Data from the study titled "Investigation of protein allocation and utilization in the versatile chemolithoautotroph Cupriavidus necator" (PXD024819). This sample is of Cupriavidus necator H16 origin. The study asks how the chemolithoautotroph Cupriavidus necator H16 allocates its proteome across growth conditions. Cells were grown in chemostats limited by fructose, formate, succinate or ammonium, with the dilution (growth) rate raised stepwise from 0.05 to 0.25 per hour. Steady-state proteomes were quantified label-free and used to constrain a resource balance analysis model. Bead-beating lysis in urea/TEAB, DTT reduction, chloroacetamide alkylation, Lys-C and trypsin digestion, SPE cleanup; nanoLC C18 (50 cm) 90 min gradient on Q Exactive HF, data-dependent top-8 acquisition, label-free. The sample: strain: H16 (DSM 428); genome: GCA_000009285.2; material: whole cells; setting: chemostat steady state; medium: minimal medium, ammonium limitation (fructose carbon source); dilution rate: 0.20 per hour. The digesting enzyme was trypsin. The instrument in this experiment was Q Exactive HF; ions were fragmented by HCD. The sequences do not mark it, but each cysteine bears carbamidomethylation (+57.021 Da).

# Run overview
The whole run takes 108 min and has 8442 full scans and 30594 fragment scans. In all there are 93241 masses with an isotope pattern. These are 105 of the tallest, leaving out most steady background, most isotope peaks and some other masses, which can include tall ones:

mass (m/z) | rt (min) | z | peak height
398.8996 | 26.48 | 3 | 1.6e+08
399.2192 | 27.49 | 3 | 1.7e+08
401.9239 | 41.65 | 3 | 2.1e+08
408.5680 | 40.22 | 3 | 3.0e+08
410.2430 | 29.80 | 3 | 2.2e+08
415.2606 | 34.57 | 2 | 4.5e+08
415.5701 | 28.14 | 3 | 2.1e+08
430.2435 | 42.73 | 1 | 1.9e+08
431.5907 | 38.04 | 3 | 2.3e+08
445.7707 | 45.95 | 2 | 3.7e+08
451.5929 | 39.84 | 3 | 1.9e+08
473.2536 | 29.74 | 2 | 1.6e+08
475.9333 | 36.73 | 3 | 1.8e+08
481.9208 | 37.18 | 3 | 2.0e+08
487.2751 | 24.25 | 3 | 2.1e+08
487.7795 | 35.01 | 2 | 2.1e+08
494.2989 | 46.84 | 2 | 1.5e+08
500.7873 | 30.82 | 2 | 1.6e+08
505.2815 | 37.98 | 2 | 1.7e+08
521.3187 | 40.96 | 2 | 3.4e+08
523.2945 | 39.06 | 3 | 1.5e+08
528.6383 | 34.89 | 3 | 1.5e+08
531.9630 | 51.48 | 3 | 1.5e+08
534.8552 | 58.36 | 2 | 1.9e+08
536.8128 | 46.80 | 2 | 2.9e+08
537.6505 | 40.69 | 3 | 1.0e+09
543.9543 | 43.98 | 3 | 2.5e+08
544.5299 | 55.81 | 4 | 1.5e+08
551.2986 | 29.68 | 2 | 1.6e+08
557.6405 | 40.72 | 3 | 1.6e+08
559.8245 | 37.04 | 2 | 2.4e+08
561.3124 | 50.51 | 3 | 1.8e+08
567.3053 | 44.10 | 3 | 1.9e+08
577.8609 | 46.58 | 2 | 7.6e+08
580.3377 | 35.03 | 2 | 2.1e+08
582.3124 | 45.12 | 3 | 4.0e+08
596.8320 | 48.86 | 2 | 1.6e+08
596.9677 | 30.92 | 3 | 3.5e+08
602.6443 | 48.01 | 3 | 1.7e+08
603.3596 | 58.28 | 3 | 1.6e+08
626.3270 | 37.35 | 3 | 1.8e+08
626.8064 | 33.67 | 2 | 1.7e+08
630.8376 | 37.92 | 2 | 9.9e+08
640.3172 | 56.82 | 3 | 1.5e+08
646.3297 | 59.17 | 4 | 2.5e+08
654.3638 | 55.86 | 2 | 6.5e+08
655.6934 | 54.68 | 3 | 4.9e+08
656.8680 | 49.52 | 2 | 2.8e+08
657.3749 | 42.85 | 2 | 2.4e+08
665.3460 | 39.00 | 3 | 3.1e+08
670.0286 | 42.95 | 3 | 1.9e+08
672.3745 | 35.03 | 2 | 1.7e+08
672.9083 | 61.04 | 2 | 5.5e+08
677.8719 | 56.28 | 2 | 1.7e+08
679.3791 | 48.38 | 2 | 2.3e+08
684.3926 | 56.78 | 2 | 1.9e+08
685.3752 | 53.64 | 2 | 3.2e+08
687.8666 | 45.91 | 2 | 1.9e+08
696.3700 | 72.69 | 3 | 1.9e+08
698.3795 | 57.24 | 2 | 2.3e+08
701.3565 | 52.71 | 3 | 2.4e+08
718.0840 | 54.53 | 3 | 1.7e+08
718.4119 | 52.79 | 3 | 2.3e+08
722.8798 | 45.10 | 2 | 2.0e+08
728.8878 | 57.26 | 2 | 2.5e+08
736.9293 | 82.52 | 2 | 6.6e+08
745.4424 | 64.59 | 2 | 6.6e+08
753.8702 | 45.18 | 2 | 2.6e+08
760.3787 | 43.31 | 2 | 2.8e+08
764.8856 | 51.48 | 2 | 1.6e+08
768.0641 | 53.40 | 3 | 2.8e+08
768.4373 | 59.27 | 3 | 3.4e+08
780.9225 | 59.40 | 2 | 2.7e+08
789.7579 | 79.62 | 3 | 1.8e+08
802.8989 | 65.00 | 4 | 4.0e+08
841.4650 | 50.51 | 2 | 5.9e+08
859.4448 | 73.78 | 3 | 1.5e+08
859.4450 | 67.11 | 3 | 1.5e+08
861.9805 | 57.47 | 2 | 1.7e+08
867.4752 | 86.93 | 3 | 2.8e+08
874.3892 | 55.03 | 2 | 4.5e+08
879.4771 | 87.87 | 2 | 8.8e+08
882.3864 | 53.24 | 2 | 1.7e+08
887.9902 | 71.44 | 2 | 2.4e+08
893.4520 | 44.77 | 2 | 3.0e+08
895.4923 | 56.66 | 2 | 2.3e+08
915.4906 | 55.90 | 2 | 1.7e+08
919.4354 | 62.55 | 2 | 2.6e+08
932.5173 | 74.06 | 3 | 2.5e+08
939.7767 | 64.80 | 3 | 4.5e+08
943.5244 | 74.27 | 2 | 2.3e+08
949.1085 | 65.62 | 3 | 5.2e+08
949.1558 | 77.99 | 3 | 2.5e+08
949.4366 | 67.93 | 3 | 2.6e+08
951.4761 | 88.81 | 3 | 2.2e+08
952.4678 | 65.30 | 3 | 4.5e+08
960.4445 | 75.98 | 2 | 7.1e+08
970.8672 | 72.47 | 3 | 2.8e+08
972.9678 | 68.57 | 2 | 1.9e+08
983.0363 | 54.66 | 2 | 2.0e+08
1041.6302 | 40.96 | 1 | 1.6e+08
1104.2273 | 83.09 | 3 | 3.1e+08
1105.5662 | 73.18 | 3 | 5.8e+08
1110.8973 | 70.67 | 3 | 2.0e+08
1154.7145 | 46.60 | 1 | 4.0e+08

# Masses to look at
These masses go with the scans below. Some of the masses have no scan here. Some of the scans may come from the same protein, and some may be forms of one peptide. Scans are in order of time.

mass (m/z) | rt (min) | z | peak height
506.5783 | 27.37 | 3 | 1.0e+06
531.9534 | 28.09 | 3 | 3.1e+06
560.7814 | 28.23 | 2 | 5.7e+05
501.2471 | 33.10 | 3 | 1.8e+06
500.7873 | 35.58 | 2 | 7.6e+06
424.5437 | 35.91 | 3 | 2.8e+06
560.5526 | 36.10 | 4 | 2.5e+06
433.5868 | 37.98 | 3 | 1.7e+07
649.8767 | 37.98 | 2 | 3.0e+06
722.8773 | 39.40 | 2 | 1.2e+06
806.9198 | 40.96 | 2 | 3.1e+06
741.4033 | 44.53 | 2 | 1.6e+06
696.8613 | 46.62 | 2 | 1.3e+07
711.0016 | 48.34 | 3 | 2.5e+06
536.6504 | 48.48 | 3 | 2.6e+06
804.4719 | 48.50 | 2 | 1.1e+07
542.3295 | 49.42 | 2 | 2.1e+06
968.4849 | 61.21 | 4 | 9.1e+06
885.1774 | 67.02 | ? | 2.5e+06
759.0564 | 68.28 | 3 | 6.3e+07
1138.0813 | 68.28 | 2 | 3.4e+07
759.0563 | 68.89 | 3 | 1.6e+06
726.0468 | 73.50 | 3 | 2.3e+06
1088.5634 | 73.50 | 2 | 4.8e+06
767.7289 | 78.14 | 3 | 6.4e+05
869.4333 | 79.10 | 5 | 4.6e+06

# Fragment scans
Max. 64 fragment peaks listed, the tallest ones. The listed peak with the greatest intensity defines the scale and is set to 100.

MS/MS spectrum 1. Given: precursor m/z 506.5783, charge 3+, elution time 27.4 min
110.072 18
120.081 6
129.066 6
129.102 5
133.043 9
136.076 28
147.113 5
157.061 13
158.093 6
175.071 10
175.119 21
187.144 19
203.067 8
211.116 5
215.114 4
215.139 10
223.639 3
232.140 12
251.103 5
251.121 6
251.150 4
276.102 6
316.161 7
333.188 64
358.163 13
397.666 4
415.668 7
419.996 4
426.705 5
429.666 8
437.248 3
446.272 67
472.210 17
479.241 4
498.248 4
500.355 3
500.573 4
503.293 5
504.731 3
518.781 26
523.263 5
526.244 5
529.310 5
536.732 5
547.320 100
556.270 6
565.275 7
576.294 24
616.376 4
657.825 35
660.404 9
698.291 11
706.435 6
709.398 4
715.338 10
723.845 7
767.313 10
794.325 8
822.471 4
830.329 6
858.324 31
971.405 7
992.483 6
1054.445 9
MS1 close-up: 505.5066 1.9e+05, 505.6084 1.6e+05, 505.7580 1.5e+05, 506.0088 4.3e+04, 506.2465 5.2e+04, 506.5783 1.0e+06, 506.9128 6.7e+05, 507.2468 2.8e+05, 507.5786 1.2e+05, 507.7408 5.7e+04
Peptide call: AGM(+15.99)LHGDCLTITGR
Certainty: 99%
Protein: Dihydroxy-acid dehydratase (ilvD, Q0K7F8)
Ions assigned: 110.072 (Imm-H) | 129.066 (b2) | 133.043 (Imm-C(cam)) | 158.093 (y1-NH3) | 175.119 (y1) | 187.144 (int(LT-CO)) | 215.114 (y2-NH3) | 215.139 (int(LT)) | 223.639 (y4++) | 232.140 (y2) | 251.150 (int(LH)) | 276.102 (b3) | 316.161 (y3-NH3) | 333.188 (y3) | 429.666 (b8++) | 446.272 (y4) | 498.248 (a5) | 500.573 (prec-H2O+++) | 526.244 (b5) | 529.310 (y5-H2O) | 536.732 (b10++) | 547.320 (y5) | 556.270 (y10-H2O++) | 565.275 (y10++) | 660.404 (y6) | 698.291 (b7) | 715.338 (y13-NH3++) | 723.845 (y13++) | 794.325 (b8-CH4SO) | 830.329 (a8) | 858.324 (b8) | 971.405 (b9) | 992.483 (y9) | 1054.445 (b10-H2O)

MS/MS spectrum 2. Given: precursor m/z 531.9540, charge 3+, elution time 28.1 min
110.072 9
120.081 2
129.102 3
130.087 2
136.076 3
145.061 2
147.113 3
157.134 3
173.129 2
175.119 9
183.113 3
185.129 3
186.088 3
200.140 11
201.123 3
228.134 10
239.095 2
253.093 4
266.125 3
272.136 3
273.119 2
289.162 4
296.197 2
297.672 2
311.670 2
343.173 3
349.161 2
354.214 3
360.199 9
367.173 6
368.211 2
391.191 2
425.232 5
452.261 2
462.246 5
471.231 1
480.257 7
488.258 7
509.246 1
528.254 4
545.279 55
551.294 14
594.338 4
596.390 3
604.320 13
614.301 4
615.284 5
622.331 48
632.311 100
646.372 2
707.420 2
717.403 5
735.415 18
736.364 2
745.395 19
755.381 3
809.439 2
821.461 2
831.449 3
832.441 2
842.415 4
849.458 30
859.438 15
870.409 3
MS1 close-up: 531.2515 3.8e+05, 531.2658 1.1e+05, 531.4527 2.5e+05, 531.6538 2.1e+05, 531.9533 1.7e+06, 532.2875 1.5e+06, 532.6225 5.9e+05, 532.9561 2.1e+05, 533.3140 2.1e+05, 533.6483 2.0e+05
Peptide call: AGHTIAAINISGQANR
Certainty: 99%
Protein: IclR family transcriptional regulator (H16_B0167, Q0K4V6)
Ions assigned: 110.072 (Imm-H) | 145.061 (int(SG)) | 157.134 (int(IA-CO)) | 173.129 (int(IS-CO)) | 175.119 (y1) | 183.113 (int(IS-H2O)) | 185.129 (int(IA)) | 186.088 (int(GQ)) | 200.140 (int(IN-CO)) | 201.123 (int(IS)) | 228.134 (int(IN)) | 266.125 (b3) | 272.136 (y2-NH3) | 273.119 (int(SGQ)) | 289.162 (y2) | 311.670 (b7++) | 343.173 (y3-NH3) | 349.161 (b4-H2O) | 360.199 (y3) | 367.173 (b4) | 368.211 (b8++) | 425.232 (b9++) | 452.261 (a5) | 462.246 (b5-H2O) | 471.231 (y4-NH3) | 480.257 (b5) | 488.258 (y4) | 528.254 (y5-NH3) | 545.279 (y5) | 551.294 (b6) | 594.338 (a7) | 604.320 (b7-H2O) | 614.301 (y6-H2O) | 615.284 (y6-NH3) | 622.331 (b7) | 632.311 (y6) | 707.420 (a8) | 717.403 (b8-H2O) | 735.415 (b8) | 745.395 (y7) | 821.461 (a9) | 831.449 (b9-H2O) | 842.415 (y8-NH3) | 849.458 (b9) | 859.438 (y8)

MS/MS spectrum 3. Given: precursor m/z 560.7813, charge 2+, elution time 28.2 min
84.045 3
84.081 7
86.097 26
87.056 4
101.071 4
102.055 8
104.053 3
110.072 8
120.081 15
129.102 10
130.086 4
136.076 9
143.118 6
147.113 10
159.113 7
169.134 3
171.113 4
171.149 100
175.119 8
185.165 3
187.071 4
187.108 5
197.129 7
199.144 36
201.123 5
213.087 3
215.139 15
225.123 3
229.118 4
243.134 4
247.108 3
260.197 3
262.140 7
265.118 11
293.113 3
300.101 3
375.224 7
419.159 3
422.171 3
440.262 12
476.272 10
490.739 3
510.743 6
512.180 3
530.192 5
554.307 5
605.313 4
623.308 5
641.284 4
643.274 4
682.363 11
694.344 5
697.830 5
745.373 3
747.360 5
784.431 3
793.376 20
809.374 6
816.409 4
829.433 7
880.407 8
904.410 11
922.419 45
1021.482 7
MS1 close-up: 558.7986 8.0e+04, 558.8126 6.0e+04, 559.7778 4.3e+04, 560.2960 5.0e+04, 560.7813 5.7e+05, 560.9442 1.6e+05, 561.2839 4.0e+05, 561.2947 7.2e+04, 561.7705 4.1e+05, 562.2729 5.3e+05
Peptide call: VVEGMETIDK
Certainty: 99%
Protein: Peptidyl-prolyl cis-trans isomerase (ppiA, Q0KCB1)
Ions assigned: 84.045 (Imm-E-H2O) | 84.081 (Imm-K-NH3) | 86.097 (Imm-L/I) | 102.055 (Imm-E) | 104.053 (Imm-M) | 129.102 (y1-H2O) | 130.086 (y1-NH3) | 147.113 (y1) | 171.149 (a2) | 187.071 (int(EG)) | 197.129 (int(TI-H2O)) | 199.144 (b2) | 201.123 (int(VE-CO)) | 215.139 (int(TI)) | 229.118 (int(VE)) | 262.140 (y2) | 375.224 (y3) | 419.159 (int(GMET)) | 476.272 (y4) | 605.313 (y5) | 793.376 (y7) | 904.410 (y8-H2O) | 922.419 (y8) | 1021.482 (y9)
Likely interfering peptide: EYFGANPPAR [z=2] - 175.119 (y1) | 293.113 (b2) | 440.262 (y4) | 554.307 (y5) | 682.363 (y7) | 829.433 (y8)

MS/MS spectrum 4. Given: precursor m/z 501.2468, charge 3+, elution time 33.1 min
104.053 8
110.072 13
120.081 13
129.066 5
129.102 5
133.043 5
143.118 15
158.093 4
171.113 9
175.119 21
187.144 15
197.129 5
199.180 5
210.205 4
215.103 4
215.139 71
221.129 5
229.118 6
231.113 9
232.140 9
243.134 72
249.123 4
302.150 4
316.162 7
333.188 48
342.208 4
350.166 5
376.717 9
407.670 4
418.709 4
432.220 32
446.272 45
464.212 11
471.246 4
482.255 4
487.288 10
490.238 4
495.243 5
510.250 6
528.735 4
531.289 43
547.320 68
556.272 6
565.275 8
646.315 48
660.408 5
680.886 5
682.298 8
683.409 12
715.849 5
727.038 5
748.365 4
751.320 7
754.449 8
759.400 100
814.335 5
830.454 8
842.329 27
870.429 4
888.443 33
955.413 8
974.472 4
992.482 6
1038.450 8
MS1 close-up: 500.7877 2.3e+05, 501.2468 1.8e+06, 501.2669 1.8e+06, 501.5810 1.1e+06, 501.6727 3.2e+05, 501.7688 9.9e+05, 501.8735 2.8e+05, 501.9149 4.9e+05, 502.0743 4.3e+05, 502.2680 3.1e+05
Against scan 1, this peptide measures about 15.99 Da lighter. Recurring here: that scan's y1, y2, y3, y4, y5, y6, y9 and y10++. Shifted by that mass, divided by the ion's charge: scan 1's b5 to 510.250, b7 to 682.298, b8 to 842.329, b9 to 955.413, b10++ to 528.735.
Peptide call: AGMLHGDCLTITGR
Certainty: 99%
Protein: Dihydroxy-acid dehydratase (ilvD, Q0K7F8)
Ions assigned: 104.053 (Imm-M) | 110.072 (Imm-H) | 129.066 (b2) | 133.043 (Imm-C(cam)) | 158.093 (y1-NH3) | 175.119 (y1) | 232.140 (y2) | 316.162 (y3-NH3) | 333.188 (y3) | 446.272 (y4) | 482.255 (a5) | 495.243 (prec-H2O+++) | 510.250 (b5) | 528.735 (b10++) | 547.320 (y5) | 556.272 (y10-H2O++) | 565.275 (y10++) | 660.408 (y6) | 682.298 (b7) | 715.849 (y13++) | 814.335 (a8) | 842.329 (b8) | 955.413 (b9) | 974.472 (y9-H2O) | 992.482 (y9) | 1038.450 (b10-H2O)

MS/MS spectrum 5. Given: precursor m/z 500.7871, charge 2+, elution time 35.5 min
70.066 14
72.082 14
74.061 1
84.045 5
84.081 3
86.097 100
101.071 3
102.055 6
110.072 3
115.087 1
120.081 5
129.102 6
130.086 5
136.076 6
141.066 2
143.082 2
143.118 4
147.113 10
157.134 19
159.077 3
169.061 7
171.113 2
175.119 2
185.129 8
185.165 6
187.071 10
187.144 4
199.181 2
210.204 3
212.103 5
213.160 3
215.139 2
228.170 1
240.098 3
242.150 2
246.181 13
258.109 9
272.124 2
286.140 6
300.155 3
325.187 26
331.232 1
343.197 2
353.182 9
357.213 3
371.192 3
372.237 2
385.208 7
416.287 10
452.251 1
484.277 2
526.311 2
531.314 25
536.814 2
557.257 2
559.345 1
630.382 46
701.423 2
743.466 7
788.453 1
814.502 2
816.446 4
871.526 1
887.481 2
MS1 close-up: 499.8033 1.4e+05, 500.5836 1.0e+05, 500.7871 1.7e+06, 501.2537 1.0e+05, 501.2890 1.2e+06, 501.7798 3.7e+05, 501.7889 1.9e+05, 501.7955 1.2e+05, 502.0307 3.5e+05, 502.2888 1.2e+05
Peptide call: LADAAIDAIK
Certainty: 98%
Protein: Dihydroxy-acid dehydratase (ilvD, Q0K7F8)
Ions assigned: 84.081 (Imm-K-NH3) | 86.097 (Imm-L/I) | 115.087 (int(AA-CO)) | 129.102 (y1-H2O) | 130.086 (y1-NH3) | 143.082 (int(AA)) | 147.113 (y1) | 157.134 (a2) | 159.077 (int(AD-CO)) | 185.129 (b2) | 187.071 (int(AD)) | 258.109 (int(ADA)) | 300.155 (b3) | 331.232 (y3) | 343.197 (a4) | 353.182 (b4-H2O) | 371.192 (b4) | 559.345 (y5) | 630.382 (y6) | 701.423 (y7) | 816.446 (y8) | 887.481 (y9)

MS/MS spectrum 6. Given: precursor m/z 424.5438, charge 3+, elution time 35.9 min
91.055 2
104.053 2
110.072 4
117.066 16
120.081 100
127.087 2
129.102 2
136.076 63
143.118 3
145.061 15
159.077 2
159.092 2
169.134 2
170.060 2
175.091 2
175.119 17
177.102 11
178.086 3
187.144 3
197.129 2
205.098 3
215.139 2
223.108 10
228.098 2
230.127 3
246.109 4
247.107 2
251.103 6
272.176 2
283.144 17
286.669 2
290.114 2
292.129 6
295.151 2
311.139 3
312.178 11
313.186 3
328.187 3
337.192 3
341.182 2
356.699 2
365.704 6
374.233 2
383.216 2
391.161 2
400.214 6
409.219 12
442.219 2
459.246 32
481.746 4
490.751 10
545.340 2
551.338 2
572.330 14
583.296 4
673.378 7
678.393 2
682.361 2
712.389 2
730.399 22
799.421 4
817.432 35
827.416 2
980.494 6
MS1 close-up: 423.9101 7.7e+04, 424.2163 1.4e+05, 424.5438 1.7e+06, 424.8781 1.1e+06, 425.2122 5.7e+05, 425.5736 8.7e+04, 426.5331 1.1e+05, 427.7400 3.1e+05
Peptide call: SGFYSGTIFHR
Certainty: 99%
Protein: Peptidyl-prolyl cis-trans isomerase (ppiA, Q0KCB1)
Ions assigned: 110.072 (Imm-H) | 117.066 (a2) | 120.081 (Imm-F) | 136.076 (Imm-Y) | 145.061 (b2) | 159.077 (int(GT)) | 175.119 (y1) | 177.102 (int(GF-CO)) | 187.144 (int(TI-CO)) | 197.129 (int(TI-H2O)) | 205.098 (int(GF)) | 215.139 (int(TI)) | 223.108 (int(YS-CO)) | 228.098 (int(SGT-H2O)) | 230.127 (y3++) | 246.109 (int(SGT)) | 251.103 (int(YS)) | 283.144 (int(FY-CO)) | 286.669 (y4++) | 292.129 (b3) | 295.151 (y2-NH3) | 311.139 (int(FY)) | 312.178 (y2) | 328.187 (y5-H2O++) | 337.192 (y5++) | 356.699 (y6-H2O++) | 365.704 (y6++) | 400.214 (y7-H2O++) | 409.219 (y7++) | 442.219 (y3-NH3) | 459.246 (y3) | 481.746 (y8-H2O++) | 490.751 (y8++) | 572.330 (y4) | 673.378 (y5) | 712.389 (y6-H2O) | 730.399 (y6) | 799.421 (y7-H2O) | 817.432 (y7) | 980.494 (y8)

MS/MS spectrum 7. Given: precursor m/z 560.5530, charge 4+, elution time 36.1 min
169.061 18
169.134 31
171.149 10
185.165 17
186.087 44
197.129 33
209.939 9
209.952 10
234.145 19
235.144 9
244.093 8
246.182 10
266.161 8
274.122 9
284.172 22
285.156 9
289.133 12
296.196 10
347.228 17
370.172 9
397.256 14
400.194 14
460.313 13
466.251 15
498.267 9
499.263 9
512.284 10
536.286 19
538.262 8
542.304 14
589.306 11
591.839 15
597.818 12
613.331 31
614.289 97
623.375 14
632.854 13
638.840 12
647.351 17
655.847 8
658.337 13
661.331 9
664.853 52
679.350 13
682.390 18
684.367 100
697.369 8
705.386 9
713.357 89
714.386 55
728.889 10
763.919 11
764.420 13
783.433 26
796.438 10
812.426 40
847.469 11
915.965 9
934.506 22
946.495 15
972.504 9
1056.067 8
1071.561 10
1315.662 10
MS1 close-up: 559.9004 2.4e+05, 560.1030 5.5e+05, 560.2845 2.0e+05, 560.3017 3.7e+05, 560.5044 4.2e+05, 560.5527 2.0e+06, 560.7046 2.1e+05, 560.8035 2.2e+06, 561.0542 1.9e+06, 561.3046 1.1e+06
Peptide call: VPVICNLKPSGQYVATDLHK
Certainty: 99%
Protein: Dihydroxy-acid dehydratase (ilvD, Q0K7F8)
Ions assigned: 169.134 (a2) | 197.129 (b2) | 266.161 (y2-H2O) | 284.172 (y2) | 296.196 (b3) | 370.172 (int(PSGQ)) | 397.256 (y3) | 512.284 (y4) | 613.331 (y5) | 638.840 (b12-NH3++) | 647.351 (b12++) | 658.337 (y12++) | 684.367 (y6) | 697.369 (int(PVICNL)) | 728.889 (b13++) | 783.433 (y7) | 796.438 (b7) | 915.965 (y16++) | 946.495 (y8) | 972.504 (y17++) | 1315.662 (y12)
Likely interfering peptide: GQVLCKPGSIKPHTHFTGEVYILSK [z=5] - 186.087 (b2) | 234.145 (y2) | 285.156 (b3) | 347.228 (y3) | 460.313 (y4) | 623.375 (y5)

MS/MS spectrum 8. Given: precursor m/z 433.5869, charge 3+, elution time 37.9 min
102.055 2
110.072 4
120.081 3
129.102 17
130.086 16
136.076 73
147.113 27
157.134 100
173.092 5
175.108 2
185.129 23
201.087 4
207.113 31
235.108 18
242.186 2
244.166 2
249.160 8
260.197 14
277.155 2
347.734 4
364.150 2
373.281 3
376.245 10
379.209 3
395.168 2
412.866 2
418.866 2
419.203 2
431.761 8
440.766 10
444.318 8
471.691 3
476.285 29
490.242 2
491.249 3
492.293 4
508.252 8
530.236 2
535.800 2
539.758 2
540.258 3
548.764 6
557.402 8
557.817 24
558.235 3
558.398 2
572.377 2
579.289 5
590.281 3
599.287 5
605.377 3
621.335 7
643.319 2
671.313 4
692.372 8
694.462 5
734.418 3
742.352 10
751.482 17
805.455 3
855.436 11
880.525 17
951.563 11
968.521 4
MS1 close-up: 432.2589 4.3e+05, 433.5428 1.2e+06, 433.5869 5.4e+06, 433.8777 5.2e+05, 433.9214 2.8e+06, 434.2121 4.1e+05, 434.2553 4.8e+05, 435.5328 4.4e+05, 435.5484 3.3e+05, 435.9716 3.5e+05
Peptide call: ALYAEGHLAILK
Certainty: 99%
Protein: Dihydroxy-acid dehydratase (ilvD, Q0K7F8)
Ions assigned: 102.055 (Imm-E) | 110.072 (Imm-H) | 129.102 (y1-H2O) | 130.086 (y1-NH3) | 136.076 (Imm-Y) | 147.113 (y1) | 157.134 (a2) | 173.092 (int(AE-CO)) | 185.129 (b2) | 201.087 (int(AE)) | 207.113 (int(YA-CO)) | 235.108 (int(YA)) | 242.186 (y2-H2O) | 249.160 (int(LY-CO)) | 260.197 (y2) | 277.155 (int(LY)) | 347.734 (y6++) | 364.150 (int(YAE)) | 373.281 (y3) | 376.245 (y7++) | 379.209 (int(GHLA)) | 395.168 (int(AEGH)) | 431.761 (y8-H2O++) | 440.766 (y8++) | 444.318 (y4) | 476.285 (y9++) | 557.402 (y5) | 557.817 (y10++) | 694.462 (y6) | 742.352 (b7) | 751.482 (y7) | 855.436 (b8) | 880.525 (y8) | 951.563 (y9)

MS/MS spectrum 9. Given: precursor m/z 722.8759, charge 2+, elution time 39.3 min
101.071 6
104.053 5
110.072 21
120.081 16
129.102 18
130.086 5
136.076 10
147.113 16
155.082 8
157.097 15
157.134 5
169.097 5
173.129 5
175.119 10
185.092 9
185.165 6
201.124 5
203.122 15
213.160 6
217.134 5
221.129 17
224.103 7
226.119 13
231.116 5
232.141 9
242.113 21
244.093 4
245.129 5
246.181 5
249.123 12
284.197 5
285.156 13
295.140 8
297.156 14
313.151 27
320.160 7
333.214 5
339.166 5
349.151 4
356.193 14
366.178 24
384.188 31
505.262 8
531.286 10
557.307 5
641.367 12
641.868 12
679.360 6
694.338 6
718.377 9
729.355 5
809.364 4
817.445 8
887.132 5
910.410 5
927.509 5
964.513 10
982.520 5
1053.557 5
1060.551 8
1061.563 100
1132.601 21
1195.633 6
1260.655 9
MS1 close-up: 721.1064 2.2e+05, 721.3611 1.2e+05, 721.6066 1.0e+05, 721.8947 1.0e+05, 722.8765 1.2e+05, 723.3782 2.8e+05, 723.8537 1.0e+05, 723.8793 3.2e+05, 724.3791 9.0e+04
Peptide call: SPGAAPFVNVGDSVK
Certainty: 99%
Protein: Biotin carboxyl carrier protein of acetyl-CoA carboxylase (accB, Q0K6X5)
Ions assigned: 120.081 (Imm-F) | 129.102 (y1-H2O) | 130.086 (y1-NH3) | 147.113 (y1) | 155.082 (int(PG)) | 157.097 (a2) | 169.097 (int(AP)) | 185.092 (b2) | 217.134 (int(PF-CO)) | 224.103 (b3-H2O) | 226.119 (int(PGA)) | 242.113 (b3) | 245.129 (int(PF)) | 246.181 (y2) | 285.156 (a4) | 295.140 (b4-H2O) | 297.156 (int(PGAA)) | 313.151 (b4) | 333.214 (y3) | 356.193 (a5) | 366.178 (b5-H2O) | 384.188 (b5) | 505.262 (y5) | 531.286 (y10++) | 557.307 (int(PFVNV)) | 679.360 (y14++) | 718.377 (y7) | 817.445 (y8) | 964.513 (y9) | 1061.563 (y10) | 1132.601 (y11) | 1260.655 (y13)

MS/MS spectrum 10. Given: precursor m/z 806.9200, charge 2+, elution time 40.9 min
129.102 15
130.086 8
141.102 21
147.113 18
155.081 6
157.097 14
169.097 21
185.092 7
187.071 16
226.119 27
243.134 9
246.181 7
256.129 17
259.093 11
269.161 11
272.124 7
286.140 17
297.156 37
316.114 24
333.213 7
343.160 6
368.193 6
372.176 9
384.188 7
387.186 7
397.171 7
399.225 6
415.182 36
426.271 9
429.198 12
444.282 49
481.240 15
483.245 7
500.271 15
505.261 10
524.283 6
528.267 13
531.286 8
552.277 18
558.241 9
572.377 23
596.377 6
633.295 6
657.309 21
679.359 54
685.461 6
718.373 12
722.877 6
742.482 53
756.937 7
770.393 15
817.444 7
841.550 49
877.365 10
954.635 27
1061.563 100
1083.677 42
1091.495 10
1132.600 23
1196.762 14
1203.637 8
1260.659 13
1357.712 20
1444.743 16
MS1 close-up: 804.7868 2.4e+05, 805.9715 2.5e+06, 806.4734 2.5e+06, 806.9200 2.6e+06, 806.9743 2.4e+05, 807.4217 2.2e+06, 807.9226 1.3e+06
Relative to scan 9, this peptide measures about 168.09 Da heavier. Shared peaks include scan 9's y5, y7, y8, y10, y10++, y11, y13 and y14++. Moved by the same mass: that scan's b4 to 481.240 (b6 here), b5 to 552.277 (b7 here).
Peptide call: APSPGAAPFVNVGDSVK
Certainty: 99%
Protein: Biotin carboxyl carrier protein of acetyl-CoA carboxylase (accB, Q0K6X5)
Ions assigned: 129.102 (y1-H2O) | 130.086 (y1-NH3) | 141.102 (a2) | 147.113 (y1) | 169.097 (b2) | 226.119 (int(PGA)) | 246.181 (y2) | 256.129 (b3) | 272.124 (int(VGD)) | 297.156 (int(PGAA)) | 333.213 (y3) | 481.240 (b6) | 505.261 (y5) | 524.283 (a7) | 531.286 (y10++) | 552.277 (b7) | 679.359 (y14++) | 718.373 (y7) | 722.877 (y15++) | 817.444 (y8) | 1061.563 (y10) | 1132.600 (y11) | 1203.637 (y12) | 1260.659 (y13) | 1357.712 (y14) | 1444.743 (y15)
Likely interfering peptide: VGEEIEIVGIKPTVK [z=2] - 157.097 (b2) | 286.140 (b3) | 415.182 (b4) | 444.282 (y4) | 528.267 (b5) | 572.377 (y5) | 657.309 (b6) | 685.461 (y6) | 742.482 (y7) | 770.393 (b7) | 841.550 (y8) | 954.635 (y9) | 1083.677 (y10) | 1196.762 (y11)

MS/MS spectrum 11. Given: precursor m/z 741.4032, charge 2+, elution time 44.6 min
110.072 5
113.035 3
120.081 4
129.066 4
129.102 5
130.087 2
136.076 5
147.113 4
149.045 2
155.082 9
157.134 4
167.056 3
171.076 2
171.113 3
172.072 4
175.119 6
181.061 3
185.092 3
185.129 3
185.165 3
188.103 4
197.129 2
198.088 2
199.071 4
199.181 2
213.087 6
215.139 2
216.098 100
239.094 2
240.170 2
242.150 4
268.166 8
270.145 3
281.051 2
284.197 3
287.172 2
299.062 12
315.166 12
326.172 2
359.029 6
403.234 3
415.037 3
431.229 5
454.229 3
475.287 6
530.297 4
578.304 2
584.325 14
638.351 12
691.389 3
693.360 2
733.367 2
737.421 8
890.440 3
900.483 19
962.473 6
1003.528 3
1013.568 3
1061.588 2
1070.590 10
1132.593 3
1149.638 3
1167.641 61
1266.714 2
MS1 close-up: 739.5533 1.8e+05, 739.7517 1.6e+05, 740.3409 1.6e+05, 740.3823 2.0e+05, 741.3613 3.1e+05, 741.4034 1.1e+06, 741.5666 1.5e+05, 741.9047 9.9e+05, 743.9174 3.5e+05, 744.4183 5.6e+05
Peptide call: TNVPGIYVYGGTIK
Certainty: 99%
Protein: Dihydroxy-acid dehydratase (ilvD, Q0K7F8)
Ions assigned: 129.102 (y1-H2O) | 130.087 (y1-NH3) | 136.076 (Imm-Y) | 147.113 (y1) | 155.082 (int(PG)) | 171.113 (int(GI)) | 188.103 (a2) | 197.129 (int(VP)) | 198.088 (b2-H2O) | 199.071 (b2-NH3) | 215.139 (int(TI)) | 216.098 (b2) | 268.166 (int(PGI)) | 287.172 (a3) | 315.166 (b3) | 431.229 (int(PGIY)) | 475.287 (y5) | 530.297 (int(PGIYV)) | 584.325 (y11++) | 638.351 (y6) | 693.360 (int(PGIYVY)) | 737.421 (y7) | 900.483 (y8) | 1013.568 (y9) | 1070.590 (y10) | 1149.638 (y11-H2O) | 1167.641 (y11) | 1266.714 (y12)

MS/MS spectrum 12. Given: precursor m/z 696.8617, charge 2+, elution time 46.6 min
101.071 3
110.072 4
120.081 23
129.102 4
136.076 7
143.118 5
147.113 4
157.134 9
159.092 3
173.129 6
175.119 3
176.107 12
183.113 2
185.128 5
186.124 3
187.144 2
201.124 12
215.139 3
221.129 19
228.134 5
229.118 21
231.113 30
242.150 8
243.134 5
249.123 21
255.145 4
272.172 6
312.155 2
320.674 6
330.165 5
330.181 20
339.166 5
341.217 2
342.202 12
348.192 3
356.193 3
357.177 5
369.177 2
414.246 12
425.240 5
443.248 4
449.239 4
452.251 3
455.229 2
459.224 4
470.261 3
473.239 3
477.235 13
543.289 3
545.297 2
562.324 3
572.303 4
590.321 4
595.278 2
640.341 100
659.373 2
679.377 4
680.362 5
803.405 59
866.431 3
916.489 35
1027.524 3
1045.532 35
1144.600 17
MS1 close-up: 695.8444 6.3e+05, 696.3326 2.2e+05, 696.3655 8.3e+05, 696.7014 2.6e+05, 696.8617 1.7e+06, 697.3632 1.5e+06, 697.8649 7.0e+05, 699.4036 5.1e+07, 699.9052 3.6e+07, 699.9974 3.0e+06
Peptide call: FTVELYPEAAPR
Certainty: 99%
Protein: Peptidyl-prolyl cis-trans isomerase (ppiA, Q0KCB1)
Ions assigned: 120.081 (Imm-F) | 136.076 (Imm-Y) | 173.129 (int(TV-CO)) | 175.119 (y1) | 183.113 (int(TV-H2O)) | 201.124 (int(TV)) | 215.139 (int(EL-CO)) | 221.129 (a2) | 229.118 (int(VE)) | 231.113 (b2-H2O) | 243.134 (int(EL)) | 249.123 (b2) | 255.145 (y2-NH3) | 272.172 (y2) | 312.155 (int(TVE-H2O)) | 320.674 (y6++) | 330.165 (int(TVE)) | 330.181 (b3-H2O) | 342.202 (int(VEL)) | 348.192 (b3) | 369.177 (int(PEAA)) | 414.246 (y4) | 443.248 (int(TVEL)) | 449.239 (a4) | 459.224 (b4-H2O) | 477.235 (b4) | 543.289 (y5) | 562.324 (a5) | 572.303 (b5-H2O) | 590.321 (b5) | 640.341 (y6) | 803.405 (y7) | 916.489 (y8) | 1027.524 (y9-H2O) | 1045.532 (y9) | 1144.600 (y10)

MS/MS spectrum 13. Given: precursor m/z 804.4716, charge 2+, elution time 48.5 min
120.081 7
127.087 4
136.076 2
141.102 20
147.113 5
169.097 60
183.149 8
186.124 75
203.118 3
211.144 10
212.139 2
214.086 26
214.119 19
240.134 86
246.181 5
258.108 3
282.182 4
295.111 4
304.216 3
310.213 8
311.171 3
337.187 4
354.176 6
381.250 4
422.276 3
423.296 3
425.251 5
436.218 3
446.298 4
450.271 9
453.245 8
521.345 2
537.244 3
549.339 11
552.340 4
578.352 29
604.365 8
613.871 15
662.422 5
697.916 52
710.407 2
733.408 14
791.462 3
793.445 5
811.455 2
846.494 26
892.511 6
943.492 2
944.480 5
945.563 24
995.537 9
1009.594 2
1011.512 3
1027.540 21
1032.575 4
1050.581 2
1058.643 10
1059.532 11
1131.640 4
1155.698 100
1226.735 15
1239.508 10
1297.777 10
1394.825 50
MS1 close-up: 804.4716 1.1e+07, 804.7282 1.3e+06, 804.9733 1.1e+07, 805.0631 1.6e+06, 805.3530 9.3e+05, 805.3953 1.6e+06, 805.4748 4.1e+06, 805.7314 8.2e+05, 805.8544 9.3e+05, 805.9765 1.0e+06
Peptide call: NVPAAPIVIESATVVK
Certainty: 99%
Protein: Peptidyl-prolyl cis-trans isomerase (ppiA, Q0KCB1)
Ions assigned: 141.102 (int(PA-CO)) | 147.113 (y1) | 169.097 (int(PA)) | 183.149 (int(PI-CO)) | 186.124 (a2) | 211.144 (int(PI)) | 214.119 (b2) | 240.134 (int(PAA)) | 246.181 (y2) | 282.182 (int(API)) | 310.213 (int(PIV)) | 311.171 (b3) | 337.187 (int(PAAP)) | 381.250 (int(APIV)) | 423.296 (int(PIVI)) | 425.251 (a5) | 436.218 (b5-NH3) | 446.298 (y4) | 450.271 (int(PAAPI)) | 453.245 (b5) | 549.339 (int(PAAPIV)) | 552.340 (int(PIVIE)) | 578.352 (y11++) | 604.365 (y6) | 613.871 (y12++) | 697.916 (y14++) | 733.408 (y7) | 846.494 (y8) | 945.563 (y9) | 1058.643 (y10) | 1155.698 (y11) | 1226.735 (y12) | 1297.777 (y13) | 1394.825 (y14)

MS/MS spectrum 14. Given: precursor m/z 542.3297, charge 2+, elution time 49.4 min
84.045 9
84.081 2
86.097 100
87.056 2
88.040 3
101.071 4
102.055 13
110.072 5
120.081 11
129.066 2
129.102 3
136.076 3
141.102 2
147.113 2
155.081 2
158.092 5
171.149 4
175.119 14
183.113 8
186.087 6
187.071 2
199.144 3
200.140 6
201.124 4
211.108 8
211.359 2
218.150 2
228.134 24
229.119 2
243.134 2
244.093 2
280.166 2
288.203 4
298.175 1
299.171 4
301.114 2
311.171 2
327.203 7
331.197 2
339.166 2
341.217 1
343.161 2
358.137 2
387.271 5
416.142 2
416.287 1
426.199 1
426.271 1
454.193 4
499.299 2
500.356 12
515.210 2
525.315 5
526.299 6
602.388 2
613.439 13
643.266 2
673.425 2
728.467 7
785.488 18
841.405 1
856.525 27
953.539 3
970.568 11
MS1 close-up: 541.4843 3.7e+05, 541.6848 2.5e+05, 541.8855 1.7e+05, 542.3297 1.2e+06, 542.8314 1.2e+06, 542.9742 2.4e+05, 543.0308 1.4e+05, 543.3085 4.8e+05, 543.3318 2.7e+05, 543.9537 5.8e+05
Peptide call: INAGDILVLR
Certainty: 99%
Protein: Dihydroxy-acid dehydratase (ilvD, Q0K7F8)
Ions assigned: 86.097 (Imm-L/I) | 87.056 (Imm-N) | 88.040 (Imm-D) | 101.071 (int(AG-CO)) | 129.066 (int(AG)) | 158.092 (y1-NH3) | 175.119 (y1) | 186.087 (int(NA)) | 200.140 (a2) | 201.124 (int(DI-CO)) | 211.108 (b2-NH3) | 228.134 (b2) | 229.119 (int(DI)) | 244.093 (int(AGD)) | 288.203 (y2) | 299.171 (b3) | 339.166 (b4-NH3) | 358.137 (int(NAGD)) | 387.271 (y3) | 454.193 (b5-NH3) | 500.356 (y4) | 613.439 (y5) | 728.467 (y6) | 785.488 (y7) | 856.525 (y8) | 953.539 (y9-NH3) | 970.568 (y9)

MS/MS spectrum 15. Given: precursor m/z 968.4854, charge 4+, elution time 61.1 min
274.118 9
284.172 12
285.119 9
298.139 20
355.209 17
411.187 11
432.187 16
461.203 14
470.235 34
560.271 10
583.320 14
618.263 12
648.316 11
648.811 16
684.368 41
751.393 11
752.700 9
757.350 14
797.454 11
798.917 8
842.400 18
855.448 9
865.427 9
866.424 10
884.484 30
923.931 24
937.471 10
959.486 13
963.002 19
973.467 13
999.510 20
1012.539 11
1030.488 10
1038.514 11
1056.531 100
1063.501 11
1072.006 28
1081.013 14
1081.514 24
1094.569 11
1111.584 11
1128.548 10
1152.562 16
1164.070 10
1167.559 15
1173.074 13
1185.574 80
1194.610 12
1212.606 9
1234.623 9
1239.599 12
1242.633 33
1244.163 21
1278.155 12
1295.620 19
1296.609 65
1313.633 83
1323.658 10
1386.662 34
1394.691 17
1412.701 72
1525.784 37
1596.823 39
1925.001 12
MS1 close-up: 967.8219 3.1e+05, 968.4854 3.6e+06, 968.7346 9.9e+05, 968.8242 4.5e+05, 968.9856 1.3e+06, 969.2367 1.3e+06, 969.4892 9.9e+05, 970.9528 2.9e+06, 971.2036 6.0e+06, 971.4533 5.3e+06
Peptide call: FSGGTWGMVVGHVAPEAYVGGTIALVQEGDSITIDAHK as its M+1 isotope
Certainty: 99%
Protein: Dihydroxy-acid dehydratase (ilvD, Q0K7F8)
Ions assigned: 274.118 (b3-H2O) | 284.172 (y2) | 298.139 (int(APE)) | 355.209 (y3) | 432.187 (b5-H2O) | 461.203 (int(PEAY)) | 470.235 (y4) | 560.271 (int(PEAYV)) | 583.320 (y5) | 618.263 (b6-H2O) | 648.316 (y12-H2O++) | 648.811 (y12-NH3++) | 684.368 (y6) | 797.454 (y7) | 798.917 (y15++) | 842.400 (b17++) | 884.484 (y8) | 923.931 (b18++) | 963.002 (y19++) | 973.467 (b19++) | 999.510 (y9) | 1012.539 (y20++) | 1030.488 (b21++) | 1038.514 (y10-H2O) | 1056.531 (y10) | 1072.006 (b22-H2O++) | 1081.013 (b22++) | 1081.514 (b22++ M+1) | 1128.548 (b23-H2O++) | 1164.070 (b24-H2O++) | 1167.559 (y11-H2O) | 1173.074 (b24++) | 1185.574 (y11) | 1212.606 (y36+++) | 1242.633 (y24++) | 1278.155 (y25++) | 1295.620 (y12-H2O) | 1296.609 (y12-NH3) | 1313.633 (y12) | 1386.662 (b14) | 1394.691 (y13-H2O) | 1412.701 (y13) | 1525.784 (y14) | 1596.823 (y15) | 1925.001 (y19)

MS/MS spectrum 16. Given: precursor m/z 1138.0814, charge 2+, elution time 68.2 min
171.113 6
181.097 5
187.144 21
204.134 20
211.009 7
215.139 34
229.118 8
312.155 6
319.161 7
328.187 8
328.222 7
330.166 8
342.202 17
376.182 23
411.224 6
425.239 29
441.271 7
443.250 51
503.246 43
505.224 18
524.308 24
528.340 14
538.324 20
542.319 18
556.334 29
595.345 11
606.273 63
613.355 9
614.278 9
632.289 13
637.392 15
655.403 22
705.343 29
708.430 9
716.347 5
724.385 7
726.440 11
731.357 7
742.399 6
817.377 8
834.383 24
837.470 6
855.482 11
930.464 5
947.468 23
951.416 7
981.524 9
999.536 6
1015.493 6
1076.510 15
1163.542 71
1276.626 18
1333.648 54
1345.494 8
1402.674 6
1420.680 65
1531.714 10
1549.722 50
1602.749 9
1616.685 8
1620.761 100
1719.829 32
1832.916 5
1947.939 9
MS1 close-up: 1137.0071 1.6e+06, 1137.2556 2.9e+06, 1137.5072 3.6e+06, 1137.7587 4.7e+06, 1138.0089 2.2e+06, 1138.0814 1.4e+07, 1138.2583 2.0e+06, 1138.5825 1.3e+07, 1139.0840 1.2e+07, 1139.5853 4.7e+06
Peptide call: TLIDLVAESGISELEVTEGDGK
Certainty: 99%
Protein: Biotin carboxyl carrier protein of acetyl-CoA carboxylase (accB, Q0K6X5)
Ions assigned: 171.113 (int(VA)) | 187.144 (a2) | 204.134 (y2) | 215.139 (b2) | 229.118 (int(ID)) | 312.155 (int(ISE-H2O)) | 319.161 (y3) | 328.187 (int(DLV)) | 328.222 (b3) | 330.166 (int(ISE)) | 342.202 (int(LID)) | 376.182 (y4) | 425.239 (b4-H2O) | 441.271 (int(IDLV)) | 443.250 (b4) | 505.224 (y5) | 528.340 (a5) | 538.324 (b5-H2O) | 556.334 (b5) | 606.273 (y6) | 637.392 (b6-H2O) | 655.403 (b6) | 705.343 (y7) | 708.430 (b7-H2O) | 726.440 (b7) | 834.383 (y8) | 837.470 (b8-H2O) | 855.482 (b8) | 947.468 (y9) | 981.524 (b10-H2O) | 999.536 (b10) | 1076.510 (y10) | 1163.542 (y11) | 1276.626 (y12) | 1333.648 (y13) | 1402.674 (y14-H2O) | 1420.680 (y14) | 1531.714 (y15-H2O) | 1549.722 (y15) | 1602.749 (y16-H2O) | 1620.761 (y16) | 1719.829 (y17) | 1832.916 (y18) | 1947.939 (y19)

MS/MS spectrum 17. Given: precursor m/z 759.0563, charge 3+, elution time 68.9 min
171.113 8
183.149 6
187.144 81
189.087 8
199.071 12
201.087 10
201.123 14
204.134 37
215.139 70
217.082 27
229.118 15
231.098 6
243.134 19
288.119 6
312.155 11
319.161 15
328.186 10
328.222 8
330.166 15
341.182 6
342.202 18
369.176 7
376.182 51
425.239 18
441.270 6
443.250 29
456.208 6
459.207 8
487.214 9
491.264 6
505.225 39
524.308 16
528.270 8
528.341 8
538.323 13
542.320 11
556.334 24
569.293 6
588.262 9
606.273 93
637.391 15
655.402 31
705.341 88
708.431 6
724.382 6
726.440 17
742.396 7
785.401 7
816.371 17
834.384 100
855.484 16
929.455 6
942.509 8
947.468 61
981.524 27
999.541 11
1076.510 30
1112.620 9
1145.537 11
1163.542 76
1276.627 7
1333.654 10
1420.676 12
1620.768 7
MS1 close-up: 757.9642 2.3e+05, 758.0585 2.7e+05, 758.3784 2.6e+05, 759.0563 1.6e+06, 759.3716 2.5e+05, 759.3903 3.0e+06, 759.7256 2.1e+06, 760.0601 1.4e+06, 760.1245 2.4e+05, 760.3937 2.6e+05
Same neutral mass as scan 16, in a different charge state. The peaks in common include scan 16's y8, y9, y10, y11, y12, y13, y14 and y16.
Peptide call: TLIDLVAESGISELEVTEGDGK
Certainty: 99%
Protein: Biotin carboxyl carrier protein of acetyl-CoA carboxylase (accB, Q0K6X5)
Ions assigned: 171.113 (int(VA)) | 187.144 (a2) | 189.087 (int(ES-CO)) | 199.071 (int(ES-H2O)) | 201.087 (int(AE)) | 201.123 (int(IS)) | 204.134 (y2) | 215.139 (b2) | 217.082 (int(ES)) | 229.118 (int(ID)) | 231.098 (int(TE)) | 243.134 (int(EL)) | 288.119 (int(AES)) | 312.155 (int(ISE-H2O)) | 319.161 (y3) | 328.186 (int(DLV)) | 328.222 (b3) | 330.166 (int(ISE)) | 342.202 (int(LID)) | 376.182 (y4) | 425.239 (b4-H2O) | 441.270 (int(IDLV)) | 443.250 (b4) | 459.207 (int(SELE)) | 487.214 (y5-H2O) | 505.225 (y5) | 528.341 (a5) | 538.323 (b5-H2O) | 556.334 (b5) | 588.262 (y6-H2O) | 606.273 (y6) | 637.391 (b6-H2O) | 655.402 (b6) | 705.341 (y7) | 708.431 (b7-H2O) | 726.440 (b7) | 816.371 (y8-H2O) | 834.384 (y8) | 855.484 (b8) | 929.455 (y9-H2O) | 942.509 (b9) | 947.468 (y9) | 981.524 (b10-H2O) | 999.541 (b10) | 1076.510 (y10) | 1112.620 (b11) | 1145.537 (y11-H2O) | 1163.542 (y11) | 1276.627 (y12) | 1333.654 (y13) | 1420.676 (y14) | 1620.768 (y16)

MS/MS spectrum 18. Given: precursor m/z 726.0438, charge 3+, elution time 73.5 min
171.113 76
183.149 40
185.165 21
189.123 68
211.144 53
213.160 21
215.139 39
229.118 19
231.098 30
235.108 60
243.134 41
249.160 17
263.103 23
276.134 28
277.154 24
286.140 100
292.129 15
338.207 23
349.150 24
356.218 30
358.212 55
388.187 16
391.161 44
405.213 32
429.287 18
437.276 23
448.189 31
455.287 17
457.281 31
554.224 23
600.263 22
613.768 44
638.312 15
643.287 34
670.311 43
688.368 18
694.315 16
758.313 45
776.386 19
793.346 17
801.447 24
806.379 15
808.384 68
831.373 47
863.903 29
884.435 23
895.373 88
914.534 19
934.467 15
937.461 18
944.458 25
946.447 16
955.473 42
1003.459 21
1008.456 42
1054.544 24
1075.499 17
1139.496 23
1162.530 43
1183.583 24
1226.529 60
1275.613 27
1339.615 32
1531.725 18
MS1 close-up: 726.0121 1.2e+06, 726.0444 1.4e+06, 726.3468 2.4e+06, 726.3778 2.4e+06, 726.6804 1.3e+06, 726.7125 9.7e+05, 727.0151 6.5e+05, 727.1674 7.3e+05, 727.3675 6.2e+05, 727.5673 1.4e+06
Peptide call: EILVEN(+0.98)GQAVEYGQPLFVIG
Certainty: 85%
Protein: Biotin carboxyl carrier protein of acetyl-CoA carboxylase (accB, Q0K6X5)
Ions assigned: 171.113 (y2-H2O) | 189.123 (y2) | 215.139 (a2) | 243.134 (b2) | 338.207 (b3-H2O) | 356.218 (b3) | 437.276 (b4-H2O) | 455.287 (b4) | 884.435 (b8) | 937.461 (b9-H2O) | 955.473 (b9) | 1054.544 (b10) | 1183.583 (b11) | 1531.725 (b14)

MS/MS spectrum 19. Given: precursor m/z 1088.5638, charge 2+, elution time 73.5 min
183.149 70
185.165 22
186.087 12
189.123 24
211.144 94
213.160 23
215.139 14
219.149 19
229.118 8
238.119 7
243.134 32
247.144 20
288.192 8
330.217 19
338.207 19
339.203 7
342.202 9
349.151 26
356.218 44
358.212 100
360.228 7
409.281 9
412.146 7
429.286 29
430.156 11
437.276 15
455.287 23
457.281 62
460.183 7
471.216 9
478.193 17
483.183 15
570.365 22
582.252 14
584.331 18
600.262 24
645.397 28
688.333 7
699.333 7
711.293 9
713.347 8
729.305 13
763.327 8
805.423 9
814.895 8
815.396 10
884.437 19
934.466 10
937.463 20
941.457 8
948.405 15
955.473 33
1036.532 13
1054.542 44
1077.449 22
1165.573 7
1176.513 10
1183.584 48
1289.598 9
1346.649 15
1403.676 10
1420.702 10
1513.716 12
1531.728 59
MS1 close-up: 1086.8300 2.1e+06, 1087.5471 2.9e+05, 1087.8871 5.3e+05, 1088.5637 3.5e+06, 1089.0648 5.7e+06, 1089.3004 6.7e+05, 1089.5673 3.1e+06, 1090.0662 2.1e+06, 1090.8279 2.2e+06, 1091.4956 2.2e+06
Same neutral mass as scan 18, in a different charge state and at about the same time. Shared peaks include scan 18's b3, b4, b8, b9, b10, b11, b14 and y2.
Peptide call: EILVEN(+0.98)GQAVEYGQPLFVIG
Certainty: 95%
Protein: Biotin carboxyl carrier protein of acetyl-CoA carboxylase (accB, Q0K6X5)
Ions assigned: 189.123 (y2) | 215.139 (a2) | 243.134 (b2) | 288.192 (y3) | 338.207 (b3-H2O) | 339.203 (int(QPL)) | 342.202 (int(LVE)) | 349.151 (int(YGQ)) | 356.218 (b3) | 358.212 (int(PLF)) | 360.228 (int(LFV)) | 430.156 (int(EN(+0.98)GQ)) | 437.276 (b4-H2O) | 455.287 (b4) | 457.281 (int(PLFV)) | 478.193 (int(EYGQ)) | 570.365 (int(PLFVI)) | 584.331 (b5) | 645.397 (y6) | 884.437 (b8) | 937.463 (b9-H2O) | 955.473 (b9) | 1036.532 (b10-H2O) | 1054.542 (b10) | 1165.573 (b11-H2O) | 1183.584 (b11) | 1346.649 (b12) | 1403.676 (b13) | 1513.716 (b14-H2O) | 1531.728 (b14)

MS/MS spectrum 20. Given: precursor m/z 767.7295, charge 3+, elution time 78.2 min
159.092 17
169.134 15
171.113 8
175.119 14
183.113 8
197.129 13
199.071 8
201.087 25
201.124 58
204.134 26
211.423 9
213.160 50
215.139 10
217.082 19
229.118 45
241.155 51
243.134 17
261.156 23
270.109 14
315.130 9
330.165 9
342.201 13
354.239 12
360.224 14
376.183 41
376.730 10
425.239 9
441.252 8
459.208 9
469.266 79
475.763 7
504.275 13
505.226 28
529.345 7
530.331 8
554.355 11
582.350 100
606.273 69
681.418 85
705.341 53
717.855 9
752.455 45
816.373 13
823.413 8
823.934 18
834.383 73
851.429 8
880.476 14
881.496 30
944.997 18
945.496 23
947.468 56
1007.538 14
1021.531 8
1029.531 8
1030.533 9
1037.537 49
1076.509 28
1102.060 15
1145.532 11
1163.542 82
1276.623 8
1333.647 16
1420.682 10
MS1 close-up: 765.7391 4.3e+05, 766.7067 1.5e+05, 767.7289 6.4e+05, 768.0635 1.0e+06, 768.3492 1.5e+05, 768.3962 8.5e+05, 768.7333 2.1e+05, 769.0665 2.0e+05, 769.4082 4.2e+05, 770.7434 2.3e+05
Against scan 16, the neutral mass is about 26.02 Da heavier. The peaks in common include that scan's y7, y8, y9, y10, y11, y12, y13 and y14. Shifted by that mass: scan 16's b2 to 241.155, b3 to 354.239, b4 to 469.266, b5 to 582.350, b6 to 681.418.
Peptide call: (+26.02)-TLIDLVAESGISELEVTEGDGK
Certainty: 85%
Protein: Biotin carboxyl carrier protein of acetyl-CoA carboxylase (accB, Q0K6X5)
Ions assigned: 171.113 (int(VA)) | 183.113 (int(IS-H2O)) | 199.071 (int(ES-H2O)) | 201.087 (int(AE)) | 201.124 (int(IS)) | 204.134 (y2) | 213.160 (a2) | 215.139 (int(EL-CO)) | 217.082 (int(ES)) | 229.118 (int(ID)) | 241.155 (b2) | 243.134 (int(EL)) | 330.165 (int(ISE)) | 342.201 (int(LID)) | 354.239 (b3) | 376.183 (y4) | 459.208 (int(SELE)) | 469.266 (b4) | 505.226 (y5) | 554.355 (a5) | 582.350 (b5) | 606.273 (y6) | 681.418 (b6) | 705.341 (y7) | 752.455 (b7) | 816.373 (y8-H2O) | 834.383 (y8) | 881.496 (b8) | 947.468 (y9) | 1007.538 (b10-H2O) | 1076.509 (y10) | 1145.532 (y11-H2O) | 1163.542 (y11) | 1276.623 (y12) | 1333.647 (y13) | 1420.682 (y14)

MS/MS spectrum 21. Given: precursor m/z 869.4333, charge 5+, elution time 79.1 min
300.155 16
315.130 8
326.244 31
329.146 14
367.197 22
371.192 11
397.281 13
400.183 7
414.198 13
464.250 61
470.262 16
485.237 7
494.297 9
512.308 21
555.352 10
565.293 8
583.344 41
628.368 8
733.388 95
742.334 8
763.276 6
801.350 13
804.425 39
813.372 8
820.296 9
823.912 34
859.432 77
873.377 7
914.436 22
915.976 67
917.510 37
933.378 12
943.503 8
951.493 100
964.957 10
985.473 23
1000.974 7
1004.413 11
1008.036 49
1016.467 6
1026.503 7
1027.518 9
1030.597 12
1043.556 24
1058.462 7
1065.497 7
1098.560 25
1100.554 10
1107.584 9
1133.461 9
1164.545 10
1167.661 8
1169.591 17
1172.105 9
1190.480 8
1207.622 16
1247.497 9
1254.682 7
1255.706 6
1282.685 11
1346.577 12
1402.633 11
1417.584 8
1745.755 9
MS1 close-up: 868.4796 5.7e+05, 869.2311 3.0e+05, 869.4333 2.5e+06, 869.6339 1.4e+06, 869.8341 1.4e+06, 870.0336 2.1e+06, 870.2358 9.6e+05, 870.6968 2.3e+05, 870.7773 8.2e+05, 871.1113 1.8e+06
Peptide call: unidentified

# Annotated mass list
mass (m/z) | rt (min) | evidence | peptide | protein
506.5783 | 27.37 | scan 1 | AGM(+15.99)LHGDCLTITGR | ilvD
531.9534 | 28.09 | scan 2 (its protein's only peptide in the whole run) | AGHTIAAINISGQANR | IclR family transcriptional regulator (Q0K4V6) (rests on one peptide)
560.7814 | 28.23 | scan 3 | VVEGMETIDK | ppiA
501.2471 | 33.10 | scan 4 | AGMLHGDCLTITGR | ilvD
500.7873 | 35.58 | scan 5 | LADAAIDAIK | ilvD
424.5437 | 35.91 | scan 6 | SGFYSGTIFHR | ppiA
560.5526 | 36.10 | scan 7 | VPVICNLKPSGQYVATDLHK | ilvD
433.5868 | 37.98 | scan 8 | ALYAEGHLAILK | ilvD
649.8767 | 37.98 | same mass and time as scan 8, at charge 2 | ALYAEGHLAILK | ilvD
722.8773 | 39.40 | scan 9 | SPGAAPFVNVGDSVK | accB
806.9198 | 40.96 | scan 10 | APSPGAAPFVNVGDSVK | accB
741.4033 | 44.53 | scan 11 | TNVPGIYVYGGTIK | ilvD
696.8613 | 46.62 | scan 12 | FTVELYPEAAPR | ppiA
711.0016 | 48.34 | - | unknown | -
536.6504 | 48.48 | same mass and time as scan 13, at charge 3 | NVPAAPIVIESATVVK | ppiA
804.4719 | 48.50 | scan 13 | NVPAAPIVIESATVVK | ppiA
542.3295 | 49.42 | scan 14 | INAGDILVLR | ilvD
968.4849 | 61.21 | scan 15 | FSGGTWGMVVGHVAPEAYVGGTIALVQEGDSITIDAHK as its M+1 isotope | ilvD
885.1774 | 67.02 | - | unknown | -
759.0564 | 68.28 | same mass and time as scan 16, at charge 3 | TLIDLVAESGISELEVTEGDGK | accB
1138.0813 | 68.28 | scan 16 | TLIDLVAESGISELEVTEGDGK | accB
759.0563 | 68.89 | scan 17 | TLIDLVAESGISELEVTEGDGK | accB
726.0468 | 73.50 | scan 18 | EILVEN(+0.98)GQAVEYGQPLFVIG | accB
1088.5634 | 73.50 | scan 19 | EILVEN(+0.98)GQAVEYGQPLFVIG | accB
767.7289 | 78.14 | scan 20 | (+26.02)-TLIDLVAESGISELEVTEGDGK | accB
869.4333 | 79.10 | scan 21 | unknown | -

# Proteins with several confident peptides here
- Scans 1, 4, 5, 7, 8, 11, 14 and 15: 7 peptides of Dihydroxy-acid dehydratase (ilvD, Q0K7F8). These scans cover residues 57-66, 137-150, 301-320, 334-347, 373-384, 426-435 and 472-509 of its 557 residues.
- Scans 3, 6, 12 and 13: 4 peptides of Peptidyl-prolyl cis-trans isomerase (ppiA, Q0KCB1). These scans cover residues 42-53, 64-74, 155-164 and 178-193 of its 193 residues.
- Scans 9, 10, 16, 17, 18, 19 and 20: 4 peptides of Biotin carboxyl carrier protein of acetyl-CoA carboxylase (accB, Q0K6X5). These scans cover residues 8-29, 93-109 and 136-155 of its 155 residues.